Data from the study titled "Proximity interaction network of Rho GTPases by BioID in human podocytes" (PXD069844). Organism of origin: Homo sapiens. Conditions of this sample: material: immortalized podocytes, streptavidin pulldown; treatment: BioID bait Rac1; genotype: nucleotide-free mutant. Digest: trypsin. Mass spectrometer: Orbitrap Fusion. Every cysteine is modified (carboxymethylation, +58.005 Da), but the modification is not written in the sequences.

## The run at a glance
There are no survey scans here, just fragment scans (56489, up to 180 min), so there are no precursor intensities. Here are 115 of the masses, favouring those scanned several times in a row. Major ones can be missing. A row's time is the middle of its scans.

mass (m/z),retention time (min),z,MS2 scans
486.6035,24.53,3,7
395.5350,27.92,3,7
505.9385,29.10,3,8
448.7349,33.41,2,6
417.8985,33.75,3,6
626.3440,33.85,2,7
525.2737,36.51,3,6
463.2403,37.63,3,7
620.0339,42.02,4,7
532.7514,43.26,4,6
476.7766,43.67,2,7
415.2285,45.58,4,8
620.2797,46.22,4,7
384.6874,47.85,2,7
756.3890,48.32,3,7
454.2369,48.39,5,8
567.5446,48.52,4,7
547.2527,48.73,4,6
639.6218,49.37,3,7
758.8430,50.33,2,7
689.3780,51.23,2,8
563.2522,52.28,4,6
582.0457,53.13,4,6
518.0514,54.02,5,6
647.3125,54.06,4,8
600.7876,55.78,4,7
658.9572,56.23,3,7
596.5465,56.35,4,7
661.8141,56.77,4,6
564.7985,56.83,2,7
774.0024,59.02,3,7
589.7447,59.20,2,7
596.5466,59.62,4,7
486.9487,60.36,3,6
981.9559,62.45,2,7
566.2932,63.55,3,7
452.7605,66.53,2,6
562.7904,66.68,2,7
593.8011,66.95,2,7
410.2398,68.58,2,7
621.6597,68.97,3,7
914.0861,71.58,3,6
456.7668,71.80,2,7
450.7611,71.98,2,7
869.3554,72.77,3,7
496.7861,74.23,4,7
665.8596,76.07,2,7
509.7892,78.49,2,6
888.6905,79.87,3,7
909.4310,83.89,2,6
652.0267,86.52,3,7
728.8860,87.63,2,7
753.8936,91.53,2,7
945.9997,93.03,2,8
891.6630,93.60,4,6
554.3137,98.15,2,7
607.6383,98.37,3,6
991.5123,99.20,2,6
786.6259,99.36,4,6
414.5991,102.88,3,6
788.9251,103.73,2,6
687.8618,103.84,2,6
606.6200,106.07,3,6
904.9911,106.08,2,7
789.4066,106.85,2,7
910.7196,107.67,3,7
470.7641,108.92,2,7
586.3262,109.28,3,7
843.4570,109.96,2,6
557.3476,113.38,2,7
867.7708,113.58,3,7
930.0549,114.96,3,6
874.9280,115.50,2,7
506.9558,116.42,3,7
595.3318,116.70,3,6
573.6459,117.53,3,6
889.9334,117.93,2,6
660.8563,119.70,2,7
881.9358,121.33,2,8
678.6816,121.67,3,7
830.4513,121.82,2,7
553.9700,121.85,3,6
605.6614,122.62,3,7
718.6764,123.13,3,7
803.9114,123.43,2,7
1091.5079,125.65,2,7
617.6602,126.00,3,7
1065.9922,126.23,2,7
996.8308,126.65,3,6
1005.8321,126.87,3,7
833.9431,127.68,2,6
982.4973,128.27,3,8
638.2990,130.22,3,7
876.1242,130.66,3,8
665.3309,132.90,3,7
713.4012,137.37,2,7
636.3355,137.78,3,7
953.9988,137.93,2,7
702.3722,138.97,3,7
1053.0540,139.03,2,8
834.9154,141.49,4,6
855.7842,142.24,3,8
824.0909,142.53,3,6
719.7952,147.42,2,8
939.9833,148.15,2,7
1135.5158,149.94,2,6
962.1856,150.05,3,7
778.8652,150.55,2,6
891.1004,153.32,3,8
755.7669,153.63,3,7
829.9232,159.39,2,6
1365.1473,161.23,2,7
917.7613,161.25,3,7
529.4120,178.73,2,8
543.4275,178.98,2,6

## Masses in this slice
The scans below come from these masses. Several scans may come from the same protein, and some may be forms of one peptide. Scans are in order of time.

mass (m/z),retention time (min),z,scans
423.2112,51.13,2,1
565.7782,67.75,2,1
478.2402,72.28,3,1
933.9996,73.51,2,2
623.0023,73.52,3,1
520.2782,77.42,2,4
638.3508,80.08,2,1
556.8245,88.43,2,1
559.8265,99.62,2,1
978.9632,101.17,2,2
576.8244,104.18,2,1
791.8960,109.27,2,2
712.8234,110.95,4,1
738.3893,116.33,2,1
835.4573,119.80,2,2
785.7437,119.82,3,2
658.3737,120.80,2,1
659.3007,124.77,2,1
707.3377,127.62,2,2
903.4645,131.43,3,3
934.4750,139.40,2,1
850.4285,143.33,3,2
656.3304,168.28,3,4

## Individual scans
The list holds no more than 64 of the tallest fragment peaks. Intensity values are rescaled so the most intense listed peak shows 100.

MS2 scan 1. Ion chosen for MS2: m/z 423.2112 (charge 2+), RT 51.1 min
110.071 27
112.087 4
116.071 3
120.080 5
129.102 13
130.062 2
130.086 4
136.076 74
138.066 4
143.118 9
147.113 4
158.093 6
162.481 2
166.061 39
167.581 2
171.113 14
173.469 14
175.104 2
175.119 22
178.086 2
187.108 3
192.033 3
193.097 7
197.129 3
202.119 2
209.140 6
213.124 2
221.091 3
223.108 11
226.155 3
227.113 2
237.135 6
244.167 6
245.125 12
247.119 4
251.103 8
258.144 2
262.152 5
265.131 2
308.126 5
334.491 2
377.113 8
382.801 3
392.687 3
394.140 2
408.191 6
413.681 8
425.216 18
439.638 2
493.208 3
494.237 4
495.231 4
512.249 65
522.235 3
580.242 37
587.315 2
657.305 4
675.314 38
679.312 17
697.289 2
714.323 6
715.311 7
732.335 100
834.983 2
Annotation: 175.12 -> y1 +R | 262.15 -> y2 +S | 425.22 -> y3 +Y | 512.25 -> y4 +S | 675.31 -> y5 +Y | 732.34 -> y6 +G | 171.11 -> b2 +LG | 158.09 -> y1-NH3 | 245.13 -> y2-NH3 | 408.19 -> y3-NH3 | 494.24 -> y4-H2O | 657.31 -> y5-H2O | 714.32 -> y6-H2O | 715.31 -> y6-NH3 | 143.12 -> a2 | 193.10 -> internal-GY-CO | 221.09 -> internal-GY | 223.11 -> internal-YS-CO | 251.10 -> internal-YS | 308.13 -> internal-GYS | 112.09 -> imm R-NH3 | 136.08 -> imm Y
Proposed peptide: LGYSYSR
P(correct): 99%
Not ruled out: none found
From: EH domain-binding protein 1 (EHBP1, Q8NDI1)

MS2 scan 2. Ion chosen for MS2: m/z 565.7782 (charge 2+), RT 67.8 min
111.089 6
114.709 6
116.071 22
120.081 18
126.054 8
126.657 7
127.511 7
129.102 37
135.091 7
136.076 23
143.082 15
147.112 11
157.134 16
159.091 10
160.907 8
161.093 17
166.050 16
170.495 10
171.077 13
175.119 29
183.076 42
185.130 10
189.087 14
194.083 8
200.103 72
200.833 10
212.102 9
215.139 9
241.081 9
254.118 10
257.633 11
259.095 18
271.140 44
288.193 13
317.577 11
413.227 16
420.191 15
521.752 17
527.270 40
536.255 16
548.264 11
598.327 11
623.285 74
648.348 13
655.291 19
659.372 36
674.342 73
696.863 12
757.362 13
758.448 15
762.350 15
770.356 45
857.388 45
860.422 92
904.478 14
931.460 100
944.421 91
Annotation: 175.12 -> y1 +R | 413.23 -> y3 +TH | 527.27 -> y4 +N | 674.34 -> y5 +F | 860.42 -> y6 +W | 931.46 -> y7 +A | 200.10 -> b2 +AQ | 271.14 -> b3 +A | 521.75 -> y8-NH3++ | 183.08 -> b2-NH3 | 254.12 -> b3-NH3 | 120.08 -> imm F | 159.09 -> imm W
Proposed peptide: AQAWFNTHR
P(correct): 99%
Not ruled out: none found
From: PAT complex subunit CCDC47 (CCDC47, Q96A33)

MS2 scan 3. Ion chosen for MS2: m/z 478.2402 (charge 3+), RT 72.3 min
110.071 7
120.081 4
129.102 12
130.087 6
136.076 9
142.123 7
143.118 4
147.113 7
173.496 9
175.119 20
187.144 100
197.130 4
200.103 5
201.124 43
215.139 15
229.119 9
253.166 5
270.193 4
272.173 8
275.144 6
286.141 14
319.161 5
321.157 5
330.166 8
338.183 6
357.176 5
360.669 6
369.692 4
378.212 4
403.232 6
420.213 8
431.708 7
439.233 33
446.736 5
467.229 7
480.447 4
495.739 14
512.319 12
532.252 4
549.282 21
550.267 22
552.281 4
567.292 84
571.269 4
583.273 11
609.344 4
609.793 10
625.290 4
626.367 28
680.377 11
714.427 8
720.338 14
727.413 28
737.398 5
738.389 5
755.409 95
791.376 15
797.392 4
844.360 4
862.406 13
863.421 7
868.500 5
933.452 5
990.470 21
Annotation: 147.11 -> y1 +K | 319.16 -> y3 +GD | 420.21 -> y4 +T | 583.27 -> y5 +Y | 720.34 -> y6 +H | 360.67 -> y6++ | 791.38 -> y7 +A | 862.41 -> y8 +A | 431.71 -> y8++ | 933.45 -> y9 +A | 467.23 -> y9++ | 990.47 -> y10 +G | 495.74 -> y10++ | 552.28 -> y11++ +L | 609.79 -> y12++ +D | 215.14 -> b2 +TI | 330.17 -> b3 +D | 129.10 -> y1-H2O | 130.09 -> y1-NH3 | 197.13 -> b2-H2O | 187.14 -> a2 | 200.10 -> internal-GAA | 286.14 -> internal-DLG | 357.18 -> internal-DLGA | 110.07 -> imm H | 136.08 -> imm Y
Proposed peptide: TIDLGAAAHYTGDK
P(correct): 99%
Not ruled out: none found
From: Clathrin interactor 1 (CLINT1, Q14677)

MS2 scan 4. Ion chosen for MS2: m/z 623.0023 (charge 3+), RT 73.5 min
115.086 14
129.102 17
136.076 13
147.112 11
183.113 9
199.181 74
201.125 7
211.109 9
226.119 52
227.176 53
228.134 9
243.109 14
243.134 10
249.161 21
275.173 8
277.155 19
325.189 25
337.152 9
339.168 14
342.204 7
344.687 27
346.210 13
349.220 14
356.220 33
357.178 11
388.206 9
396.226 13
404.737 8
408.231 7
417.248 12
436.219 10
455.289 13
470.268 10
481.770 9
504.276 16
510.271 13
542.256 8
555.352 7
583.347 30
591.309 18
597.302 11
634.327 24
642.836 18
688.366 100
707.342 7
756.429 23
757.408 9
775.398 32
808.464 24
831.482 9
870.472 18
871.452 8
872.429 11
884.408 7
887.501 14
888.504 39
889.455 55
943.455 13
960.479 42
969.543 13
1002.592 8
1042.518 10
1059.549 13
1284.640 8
Annotation: 147.11 -> y1 +K | 275.17 -> y2 +Q | 346.21 -> y3 +A | 417.25 -> y4 +A | 504.28 -> y5 +S | 591.31 -> y6 +S | 688.37 -> y7 +P | 344.69 -> y7++ | 775.40 -> y8 +S | 388.21 -> y8++ | 960.48 -> y10 +AN | 1059.55 -> y11 +V | 642.84 -> y13++ +PQ | 227.18 -> b2 +LL | 356.22 -> b3 +E | 455.29 -> b4 +V | 583.35 -> b5 +Q | 808.46 -> b7 +PQ | 129.10 -> y1-H2O | 436.22 -> y9-H2O++ | 943.46 -> y10-NH3 | 1042.52 -> y11-NH3 | 634.33 -> y13-NH3++ | 199.18 -> a2 | 555.35 -> a5 | 226.12 -> internal-QP | 228.13 -> internal-VQ | 243.13 -> internal-LE | 325.19 -> internal-VQP | 339.17 -> internal-EVQ-H2O | 342.20 -> internal-LEV | 357.18 -> internal-EVQ | 396.23 -> internal-PQVA | 510.27 -> internal-PQVAN | 542.26 -> internal-PSSAAQ | 597.30 -> internal-PQVANS
Proposed peptide: LLEVQPQVANSPSSAAQK
P(correct): 99%
Not ruled out: none found
From: EH domain-binding protein 1 (EHBP1, Q8NDI1)

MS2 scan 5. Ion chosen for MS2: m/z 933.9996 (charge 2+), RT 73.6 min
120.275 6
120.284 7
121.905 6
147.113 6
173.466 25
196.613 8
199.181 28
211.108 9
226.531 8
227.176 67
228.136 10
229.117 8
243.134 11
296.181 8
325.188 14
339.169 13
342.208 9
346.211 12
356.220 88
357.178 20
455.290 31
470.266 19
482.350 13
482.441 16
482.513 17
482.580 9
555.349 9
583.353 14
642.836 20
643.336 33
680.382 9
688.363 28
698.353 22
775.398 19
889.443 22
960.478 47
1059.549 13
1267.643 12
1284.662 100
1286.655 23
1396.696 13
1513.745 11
The same neutral mass as scan 4, in a different charge state and at about the same time. Shared peaks include that scan's b5, y1, y3, y7, y8, y10, y11 and y13++.
Annotation: 147.11 -> y1 +K | 346.21 -> y3 +AQ | 688.36 -> y7 | 775.40 -> y8 +S | 889.44 -> y9 +N | 960.48 -> y10 +A | 1059.55 -> y11 +V | 1284.66 -> y13 +PQ | 642.84 -> y13++ | 227.18 -> b2 +LL | 356.22 -> b3 +E | 455.29 -> b4 +V | 583.35 -> b5 +Q | 1267.64 -> y13-NH3 | 698.35 -> y14-NH3++ | 199.18 -> a2 | 555.35 -> a5 | 228.14 -> internal-VQ | 243.13 -> internal-LE | 325.19 -> internal-VQP | 339.17 -> internal-EVQ-H2O | 357.18 -> internal-EVQ | 470.27 -> internal-LEVQ
Proposed peptide: LLEVQPQVANSPSSAAQK
P(correct): 99%
Not ruled out: none found
From: EH domain-binding protein 1 (EHBP1, Q8NDI1)

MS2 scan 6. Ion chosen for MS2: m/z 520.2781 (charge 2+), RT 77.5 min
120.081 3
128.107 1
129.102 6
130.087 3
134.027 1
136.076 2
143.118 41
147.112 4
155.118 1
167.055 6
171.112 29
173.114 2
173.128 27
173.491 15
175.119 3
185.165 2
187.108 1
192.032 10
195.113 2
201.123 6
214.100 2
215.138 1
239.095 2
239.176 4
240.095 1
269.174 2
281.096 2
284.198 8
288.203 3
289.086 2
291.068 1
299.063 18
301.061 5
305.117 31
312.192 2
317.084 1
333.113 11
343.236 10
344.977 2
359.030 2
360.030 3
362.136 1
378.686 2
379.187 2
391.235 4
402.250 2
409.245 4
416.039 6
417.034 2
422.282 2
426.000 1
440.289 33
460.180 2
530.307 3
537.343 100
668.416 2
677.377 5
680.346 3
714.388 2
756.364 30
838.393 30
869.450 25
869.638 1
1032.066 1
Annotation: no ion series assigned
Proposed peptide: no confident match

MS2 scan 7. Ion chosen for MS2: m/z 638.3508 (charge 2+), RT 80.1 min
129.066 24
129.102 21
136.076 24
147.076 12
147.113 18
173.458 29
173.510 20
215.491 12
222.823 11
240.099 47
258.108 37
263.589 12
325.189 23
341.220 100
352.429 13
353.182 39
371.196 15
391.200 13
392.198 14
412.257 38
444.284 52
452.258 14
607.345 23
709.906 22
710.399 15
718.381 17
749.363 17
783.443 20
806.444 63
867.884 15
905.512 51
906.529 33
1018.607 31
Annotation: 147.11 -> y1 +K | 444.28 -> y4 +PSL | 607.35 -> y5 +Y | 806.44 -> y7 +AQ | 905.51 -> y8 +V | 1018.61 -> y9 +I | 258.11 -> b2 +EQ | 371.20 -> b3 +I | 129.10 -> y1-H2O | 718.38 -> y6-NH3 | 240.10 -> b2-H2O | 353.18 -> b3-H2O | 452.26 -> b4-H2O | 341.22 -> internal-QIV | 412.26 -> internal-QIVA | 136.08 -> imm Y
Proposed peptide: EQIVAQYPSLK
P(correct): 99%
Not ruled out: none found
From: Serine protease FAM111A (FAM111A, Q96PZ2)

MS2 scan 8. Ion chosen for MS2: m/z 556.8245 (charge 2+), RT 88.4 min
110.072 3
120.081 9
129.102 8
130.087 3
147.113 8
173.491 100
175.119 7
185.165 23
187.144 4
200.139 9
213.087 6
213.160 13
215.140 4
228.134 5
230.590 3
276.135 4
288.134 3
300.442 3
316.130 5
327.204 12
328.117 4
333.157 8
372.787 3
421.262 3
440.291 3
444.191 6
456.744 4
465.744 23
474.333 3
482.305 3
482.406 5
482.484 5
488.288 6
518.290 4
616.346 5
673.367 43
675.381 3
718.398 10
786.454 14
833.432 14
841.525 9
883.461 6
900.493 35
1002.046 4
Annotation: 175.12 -> y1 +R | 488.29 -> y4 +ALE | 616.35 -> y5 +Q | 673.37 -> y6 +G | 786.45 -> y7 +L | 900.49 -> y8 +N | 213.16 -> b2 +VL | 327.20 -> b3 +N | 440.29 -> b4 +L | 883.46 -> y8-NH3 | 185.17 -> a2
Proposed peptide: VLNLGQALER
P(correct): 99%
Not ruled out: none found
From: THO complex subunit 2 (THOC2, Q8NI27)

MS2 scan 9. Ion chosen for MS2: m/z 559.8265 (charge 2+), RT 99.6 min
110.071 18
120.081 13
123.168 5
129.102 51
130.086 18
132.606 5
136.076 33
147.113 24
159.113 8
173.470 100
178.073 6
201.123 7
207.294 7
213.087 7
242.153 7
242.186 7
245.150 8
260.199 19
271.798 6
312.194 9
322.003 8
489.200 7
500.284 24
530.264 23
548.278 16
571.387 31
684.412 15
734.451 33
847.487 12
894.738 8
Annotation: no ion series assigned
Proposed peptide: unassigned

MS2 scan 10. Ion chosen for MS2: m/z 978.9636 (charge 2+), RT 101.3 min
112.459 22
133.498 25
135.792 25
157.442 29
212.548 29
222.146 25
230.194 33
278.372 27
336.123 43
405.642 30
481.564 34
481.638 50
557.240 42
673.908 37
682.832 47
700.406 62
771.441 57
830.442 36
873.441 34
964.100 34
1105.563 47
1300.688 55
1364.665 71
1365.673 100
Annotation: 700.41 -> y6 | 771.44 -> y7 +A | 1364.67 -> y11 | 682.83 -> y11++ | 336.12 -> b3 +STM(ox) | 1365.67 -> y11 isotope
Proposed peptide: STM(ox)VGTPYWM(ox)APEVVTR
P(correct): 90%
Not ruled out: none found
From: Serine/threonine-protein kinase PAK 2 (PAK2, Q13177) (or a close relative)

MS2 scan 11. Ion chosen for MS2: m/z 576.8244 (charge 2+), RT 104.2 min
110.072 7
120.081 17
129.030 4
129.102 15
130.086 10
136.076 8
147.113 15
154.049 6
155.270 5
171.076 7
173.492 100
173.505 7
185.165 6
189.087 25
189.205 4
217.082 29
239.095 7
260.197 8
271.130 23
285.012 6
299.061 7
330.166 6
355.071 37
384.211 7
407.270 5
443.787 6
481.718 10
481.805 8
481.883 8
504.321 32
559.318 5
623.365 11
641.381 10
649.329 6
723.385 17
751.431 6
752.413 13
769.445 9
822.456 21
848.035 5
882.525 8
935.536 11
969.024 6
Annotation: 147.11 -> y1 +K | 260.20 -> y2 +L | 407.27 -> y3 +F | 504.32 -> y4 +P | 641.38 -> y5 +H | 769.45 -> y6 +Q | 882.53 -> y7 +L | 271.13 -> b2 +(fo)-EL | 384.21 -> b3 +L | 649.33 -> b5 +QH | 129.10 -> y1-H2O | 130.09 -> y1-NH3 | 752.41 -> y6-NH3 | 110.07 -> imm H | 120.08 -> imm F
Proposed peptide: (fo)-ELLQHPFLK
P(correct): 85%
Not ruled out: none found
From: Serine/threonine-protein kinase PAK 2 (PAK2, Q13177) (or a close relative)

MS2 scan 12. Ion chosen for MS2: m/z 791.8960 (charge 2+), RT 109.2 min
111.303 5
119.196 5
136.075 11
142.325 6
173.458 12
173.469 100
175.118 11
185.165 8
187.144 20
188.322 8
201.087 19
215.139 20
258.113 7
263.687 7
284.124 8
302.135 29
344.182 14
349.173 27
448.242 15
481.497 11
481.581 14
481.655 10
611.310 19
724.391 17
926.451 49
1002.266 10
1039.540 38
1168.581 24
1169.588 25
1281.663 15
Annotation: 349.17 -> y3 +SDK | 448.24 -> y4 +V | 611.31 -> y5 +Y | 724.39 -> y6 +L | 926.45 -> y8 +SD | 1039.54 -> y9 +L | 1168.58 -> y10 +E | 1281.66 -> y11 +L | 201.09 -> b2 +AE | 302.14 -> b3 +T | 284.12 -> b3-H2O | 187.14 -> internal-TL-CO | 215.14 -> internal-TL | 344.18 -> internal-ETL | 136.08 -> imm Y | 1169.59 -> y10 isotope
Proposed peptide: AETLELSDLYVSDK
P(correct): 99%
Not ruled out: none found
From: EH domain-binding protein 1 (EHBP1, Q8NDI1)

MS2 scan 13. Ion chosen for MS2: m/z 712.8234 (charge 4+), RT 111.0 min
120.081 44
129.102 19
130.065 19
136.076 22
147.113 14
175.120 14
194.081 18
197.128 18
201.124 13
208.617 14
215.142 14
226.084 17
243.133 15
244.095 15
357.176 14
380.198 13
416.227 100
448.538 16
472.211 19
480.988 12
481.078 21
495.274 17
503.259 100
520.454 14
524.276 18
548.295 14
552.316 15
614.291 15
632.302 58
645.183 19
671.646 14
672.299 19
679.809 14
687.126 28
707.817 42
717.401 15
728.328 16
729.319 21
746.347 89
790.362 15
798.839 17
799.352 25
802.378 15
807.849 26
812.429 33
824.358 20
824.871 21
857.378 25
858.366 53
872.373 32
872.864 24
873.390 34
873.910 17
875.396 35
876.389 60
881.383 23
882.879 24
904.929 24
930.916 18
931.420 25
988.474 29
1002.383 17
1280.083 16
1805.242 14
Annotation: 175.12 -> y1 +R | 416.23 -> y4 +PSG | 208.62 -> y4++ | 503.26 -> y5 +S | 632.30 -> y6 +E | 746.35 -> y7 +N | 875.40 -> y8 +E | 988.47 -> y9 +I | 807.85 -> b13++ | 881.38 -> b14++ +F | 930.92 -> b15++ +V | 614.29 -> y6-H2O | 728.33 -> y7-H2O | 729.32 -> y7-NH3 | 857.38 -> y8-H2O | 858.37 -> y8-NH3 | 798.84 -> b13-H2O++ | 872.37 -> b14-H2O++ | 872.86 -> b14-NH3++ | 215.14 -> internal-IE-CO | 226.08 -> internal-EN-H2O | 243.13 -> internal-IE | 244.10 -> internal-EN | 357.18 -> internal-IEN | 120.08 -> imm F | 931.42 -> b15++ isotope
Proposed peptide: DPHAEEFEDKEWTFVIENESPSGR
P(correct): 90%
Not ruled out: none found
From: EH domain-binding protein 1 (EHBP1, Q8NDI1)

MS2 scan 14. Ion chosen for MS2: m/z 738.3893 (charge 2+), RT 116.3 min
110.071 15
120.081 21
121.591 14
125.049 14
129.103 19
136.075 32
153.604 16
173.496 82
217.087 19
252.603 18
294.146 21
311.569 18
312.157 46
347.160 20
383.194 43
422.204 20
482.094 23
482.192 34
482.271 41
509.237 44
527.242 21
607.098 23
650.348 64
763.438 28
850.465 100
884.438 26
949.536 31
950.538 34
Annotation: 650.35 -> y6 | 763.44 -> y7 +I | 850.47 -> y8 +S | 949.54 -> y9 +V | 312.16 -> b3 +(pyro)-QSI | 383.19 -> b4 +A | 527.24 -> b6 +GS | 294.15 -> b3-H2O | 422.20 -> b5-H2O | 509.24 -> b6-H2O | 950.54 -> y9 isotope
Proposed peptide: (pyro)-QSIAGSVSITSLSSR
P(correct): 90%
Not ruled out: none found
From: Uncharacterized protein FLJ45252 (Q6ZSR9)

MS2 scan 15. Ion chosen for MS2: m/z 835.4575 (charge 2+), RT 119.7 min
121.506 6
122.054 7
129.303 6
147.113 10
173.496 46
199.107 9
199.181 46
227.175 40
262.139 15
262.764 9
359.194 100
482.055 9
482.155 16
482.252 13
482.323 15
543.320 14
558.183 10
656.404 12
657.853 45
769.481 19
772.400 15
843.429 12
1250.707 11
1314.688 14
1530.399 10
Annotation: 147.11 -> y1 +K | 262.14 -> y2 +D | 359.19 -> y3 +P | 543.32 -> y5 +AI | 656.40 -> y6 +L | 769.48 -> y7 +L | 1314.69 -> y12 | 657.85 -> y12++ | 227.18 -> b2 +LL | 1250.71 -> y12-CH4SO | 199.18 -> a2
Proposed peptide: LLEPSDM(ox)VLLAIPDK
P(correct): 99%
Not ruled out: none found
From: EH domain-binding protein 1 (EHBP1, Q8NDI1)

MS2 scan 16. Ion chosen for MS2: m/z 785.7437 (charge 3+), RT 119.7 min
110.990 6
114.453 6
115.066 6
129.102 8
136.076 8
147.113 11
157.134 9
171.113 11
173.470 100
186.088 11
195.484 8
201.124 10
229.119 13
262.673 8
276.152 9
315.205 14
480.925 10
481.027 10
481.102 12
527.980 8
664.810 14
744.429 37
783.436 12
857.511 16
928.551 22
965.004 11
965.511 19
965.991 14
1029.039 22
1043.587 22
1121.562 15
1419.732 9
Annotation: 147.11 -> y1 +K | 744.43 -> y7 | 857.51 -> y8 +L | 928.55 -> y9 +A | 965.00 -> y19++ | 1029.04 -> y21++ +GA | 1121.56 -> y23++ +GQ | 171.11 -> b2 +IG | 129.10 -> y1-H2O | 965.51 -> y19++ isotope
Proposed peptide: IGQGASGTVFTATDVALGQEVAIK with a sodium ion in place of a proton (+21.982 Da); the site is not settled
P(correct): 40%
Not ruled out: none found
From: Serine/threonine-protein kinase PAK 2 (PAK2, Q13177), if the peptide is right

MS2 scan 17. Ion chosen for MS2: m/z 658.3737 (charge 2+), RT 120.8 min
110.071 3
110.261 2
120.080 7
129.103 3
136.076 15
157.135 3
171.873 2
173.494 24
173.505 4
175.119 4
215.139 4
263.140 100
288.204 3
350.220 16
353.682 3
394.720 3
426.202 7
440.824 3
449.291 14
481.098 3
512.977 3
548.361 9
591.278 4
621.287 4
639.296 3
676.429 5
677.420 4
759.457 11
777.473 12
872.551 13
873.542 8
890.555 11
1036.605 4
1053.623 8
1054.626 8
Annotation: 263.14 -> y2 +PF | 426.20 -> y3 +Y | 350.22 -> b3 +VLH | 449.29 -> b4 +V | 548.36 -> b5 +V | 676.43 -> b6 +Q | 777.47 -> b7 +T | 890.56 -> b8 +L | 1053.62 -> b9 +Y | 759.46 -> b7-H2O | 872.55 -> b8-H2O | 873.54 -> b8-NH3 | 1036.61 -> b9-NH3 | 110.07 -> imm H | 120.08 -> imm F | 136.08 -> imm Y | 1054.63 -> b9 isotope
Proposed peptide: VLHVVQTLYPF
P(correct): 99%
Not ruled out: none found
From: Cytoplasmic protein NCK2 (NCK2, O43639)

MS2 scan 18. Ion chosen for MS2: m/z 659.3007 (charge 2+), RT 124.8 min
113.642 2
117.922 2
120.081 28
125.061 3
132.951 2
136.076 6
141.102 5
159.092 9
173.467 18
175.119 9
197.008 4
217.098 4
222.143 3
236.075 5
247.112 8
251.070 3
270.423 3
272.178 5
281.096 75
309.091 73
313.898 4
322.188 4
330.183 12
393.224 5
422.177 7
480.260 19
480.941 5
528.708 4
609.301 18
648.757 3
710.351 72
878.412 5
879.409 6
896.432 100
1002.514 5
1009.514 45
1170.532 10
Annotation: 175.12 -> y1 +R | 322.19 -> y2 +F | 393.22 -> y3 +A | 480.26 -> y4 +S | 609.30 -> y5 +E | 710.35 -> y6 +T | 896.43 -> y7 +W | 1009.51 -> y8 +I | 1170.53 -> y9 +C | 309.09 -> b2 +FC | 422.18 -> b3 +I | 878.41 -> y7-H2O | 879.41 -> y7-NH3 | 281.10 -> a2 | 120.08 -> imm F | 159.09 -> imm W
Proposed peptide: FCIWTESAFR
P(correct): 99%
Not ruled out: none found
From: Large ribosomal subunit protein uL4 (RPL4, P36578)

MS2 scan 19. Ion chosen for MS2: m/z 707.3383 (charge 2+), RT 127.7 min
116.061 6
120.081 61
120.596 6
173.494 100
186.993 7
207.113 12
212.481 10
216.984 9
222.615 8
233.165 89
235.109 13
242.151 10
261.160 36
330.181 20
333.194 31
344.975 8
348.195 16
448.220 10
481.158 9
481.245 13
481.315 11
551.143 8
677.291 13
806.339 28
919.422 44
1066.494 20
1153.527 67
Annotation: 333.19 -> y2 +WK | 448.22 -> y3 +D | 677.29 -> y5 +ND | 806.34 -> y6 +E | 919.42 -> y7 +L | 1066.49 -> y8 +F | 1153.53 -> y9 +S | 261.16 -> b2 +FL | 348.20 -> b3 +S | 330.18 -> b3-H2O | 233.17 -> a2 | 207.11 -> internal-SF-CO | 235.11 -> internal-SF | 120.08 -> imm F
Proposed peptide: FLSFLENDDWK
P(correct): 99%
Not ruled out: none found
From: Serine protease FAM111A (FAM111A, Q96PZ2)

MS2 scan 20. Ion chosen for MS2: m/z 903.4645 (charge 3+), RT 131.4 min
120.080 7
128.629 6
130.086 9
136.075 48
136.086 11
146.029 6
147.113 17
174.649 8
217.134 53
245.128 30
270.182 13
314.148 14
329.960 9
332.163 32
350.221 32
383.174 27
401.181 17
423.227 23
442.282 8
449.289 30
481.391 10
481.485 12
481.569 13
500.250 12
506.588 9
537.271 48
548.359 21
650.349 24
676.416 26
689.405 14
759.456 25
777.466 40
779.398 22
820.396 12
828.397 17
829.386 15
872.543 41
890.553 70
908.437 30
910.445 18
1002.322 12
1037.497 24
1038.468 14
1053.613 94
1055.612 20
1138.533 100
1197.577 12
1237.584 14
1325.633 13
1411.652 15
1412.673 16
Relative to scan 17, the neutral mass is about 1392.64 Da heavier. The peaks in common include scan 17's b3, b4, b5, b6, b7, b8 and b9.
Annotation: 147.11 -> y1 +K | 423.23 -> y3 +FE | 537.27 -> y4 +N | 650.35 -> y5 +L | 779.40 -> y6 +E | 908.44 -> y7 +E | 1037.50 -> y8 +E | 1138.53 -> y9 +T | 1237.58 -> y10 +V | 1411.65 -> y12 +SS | 828.40 -> y14++ +PF | 350.22 -> b3 +VLH | 449.29 -> b4 +V | 548.36 -> b5 +V | 676.42 -> b6 +Q | 777.47 -> b7 +T | 890.55 -> b8 +L | 1053.61 -> b9 +Y | 130.09 -> y1-NH3 | 759.46 -> b7-H2O | 872.54 -> b8-H2O | 217.13 -> internal-PF-CO | 245.13 -> internal-PF | 332.16 -> internal-PFS | 120.08 -> imm F | 136.08 -> imm Y
Proposed peptide: VLHVVQTLYPFSSVTEEELNFEK
P(correct): 99%
Not ruled out: none found
From: Cytoplasmic protein NCK2 (NCK2, O43639)

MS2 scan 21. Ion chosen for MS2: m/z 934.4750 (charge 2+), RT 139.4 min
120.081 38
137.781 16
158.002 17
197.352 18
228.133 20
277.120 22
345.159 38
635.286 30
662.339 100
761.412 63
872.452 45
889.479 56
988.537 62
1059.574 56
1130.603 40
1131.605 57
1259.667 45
Annotation: 662.34 -> y6 | 761.41 -> y7 +V | 889.48 -> y8 +Q | 988.54 -> y9 +V | 1059.57 -> y10 +A | 1130.60 -> y11 +A | 1259.67 -> y12 +E | 228.13 -> b3 +AGV | 872.45 -> y8-NH3 | 277.12 -> internal-FE | 120.08 -> imm F
Proposed peptide: AGVSFFEAAVQVGTEDLK
P(correct): 90%
Not ruled out: none found
From: G-protein-signaling modulator 2 (GPSM2, P81274)

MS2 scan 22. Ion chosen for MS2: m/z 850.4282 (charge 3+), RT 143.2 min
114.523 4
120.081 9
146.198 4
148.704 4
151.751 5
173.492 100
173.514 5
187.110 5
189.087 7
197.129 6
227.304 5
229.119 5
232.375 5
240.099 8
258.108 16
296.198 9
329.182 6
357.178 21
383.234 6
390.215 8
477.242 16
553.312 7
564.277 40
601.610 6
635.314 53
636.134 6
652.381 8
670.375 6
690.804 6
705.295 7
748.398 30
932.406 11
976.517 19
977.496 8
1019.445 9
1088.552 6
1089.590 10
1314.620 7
Annotation: 390.22 -> y3 +QSR | 477.24 -> y4 +S | 564.28 -> y5 +S | 635.31 -> y6 +A | 748.40 -> y7 +L | 976.52 -> y9 +DL | 1089.59 -> y10 +L | 189.09 -> b2 +TS | 670.38 -> b7 | 258.11 -> b3-H2O | 357.18 -> b4-H2O | 187.11 -> internal-SV | 197.13 -> internal-VP | 229.12 -> internal-LD | 296.20 -> internal-VPV | 120.08 -> imm F
Proposed peptide: TSSVPVVSPNTDEFLDLLASSQSR
P(correct): 90%
Not ruled out: none found
From: G-protein-signaling modulator 2 (GPSM2, P81274)

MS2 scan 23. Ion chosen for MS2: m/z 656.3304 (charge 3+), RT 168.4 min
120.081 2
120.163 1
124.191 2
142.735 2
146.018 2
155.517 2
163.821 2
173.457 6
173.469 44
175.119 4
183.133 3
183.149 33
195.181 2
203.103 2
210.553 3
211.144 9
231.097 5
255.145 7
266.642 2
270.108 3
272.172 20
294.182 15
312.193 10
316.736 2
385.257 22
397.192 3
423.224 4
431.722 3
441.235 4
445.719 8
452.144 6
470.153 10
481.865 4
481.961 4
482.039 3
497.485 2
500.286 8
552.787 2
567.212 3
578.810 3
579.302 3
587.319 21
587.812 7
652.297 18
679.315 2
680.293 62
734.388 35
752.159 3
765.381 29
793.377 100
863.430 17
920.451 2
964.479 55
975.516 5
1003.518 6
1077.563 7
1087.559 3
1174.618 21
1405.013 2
Annotation: no ion series assigned
Proposed peptide: unidentified

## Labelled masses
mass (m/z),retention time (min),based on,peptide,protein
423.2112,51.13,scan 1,LGYSYSR,EHBP1
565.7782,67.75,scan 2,AQAWFNTHR,CCDC47
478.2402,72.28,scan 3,TIDLGAAAHYTGDK,CLINT1
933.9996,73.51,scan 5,LLEVQPQVANSPSSAAQK,EHBP1
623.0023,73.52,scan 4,LLEVQPQVANSPSSAAQK,EHBP1
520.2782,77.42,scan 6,unlabelled,-
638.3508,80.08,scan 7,EQIVAQYPSLK,FAM111A
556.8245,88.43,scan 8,VLNLGQALER,THOC2
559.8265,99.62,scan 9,unlabelled,-
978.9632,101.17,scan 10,STM(ox)VGTPYWM(ox)APEVVTR,PAK2 (or a close relative)
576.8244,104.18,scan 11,(fo)-ELLQHPFLK,PAK2 (or a close relative)
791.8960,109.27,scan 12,AETLELSDLYVSDK,EHBP1
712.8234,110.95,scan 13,DPHAEEFEDKEWTFVIENESPSGR,EHBP1
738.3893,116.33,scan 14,(pyro)-QSIAGSVSITSLSSR,Uncharacterized protein FLJ45252 (Q6ZSR9)
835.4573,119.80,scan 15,LLEPSDM(ox)VLLAIPDK,EHBP1
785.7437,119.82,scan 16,IGQGASGTVFTATDVALGQEVAIK with a sodium ion in place of a proton (+21.982 Da); the site is not settled (only a guess),"PAK2, if the peptide is right"
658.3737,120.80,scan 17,VLHVVQTLYPF,NCK2
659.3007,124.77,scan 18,FCIWTESAFR,RPL4
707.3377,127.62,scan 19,FLSFLENDDWK,FAM111A
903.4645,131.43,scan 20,VLHVVQTLYPFSSVTEEELNFEK,NCK2
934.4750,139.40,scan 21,AGVSFFEAAVQVGTEDLK,GPSM2
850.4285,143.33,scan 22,TSSVPVVSPNTDEFLDLLASSQSR,GPSM2
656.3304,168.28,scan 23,unlabelled,-

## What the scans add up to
- Scans 1, 4, 5, 12, 13 and 15: 5 peptides of EH domain-binding protein 1 (EHBP1, Q8NDI1). These scans cover residues 87-110, 519-533, 692-705, 764-770 and 954-971 of its 1231 residues.
- Scans 7 and 19: 2 peptides of Serine protease FAM111A (FAM111A, Q96PZ2). These scans cover residues 231-241 and 294-304 of its 611 residues.
- Scans 10 and 11: 2 peptides of Serine/threonine-protein kinase PAK 2 (PAK2, Q13177). These scans cover residues 401-417 and 493-501 of its 524 residues. Each could also come from a close relative. Scan 16 may belong here too.
- Scans 17 and 20: 2 peptides of Cytoplasmic protein NCK2 (NCK2, O43639). These scans cover residues 196-218 of its 380 residues.
- Scans 21 and 22: 2 peptides of G-protein-signaling modulator 2 (GPSM2, P81274). These scans cover residues 42-59 and 534-557 of its 684 residues.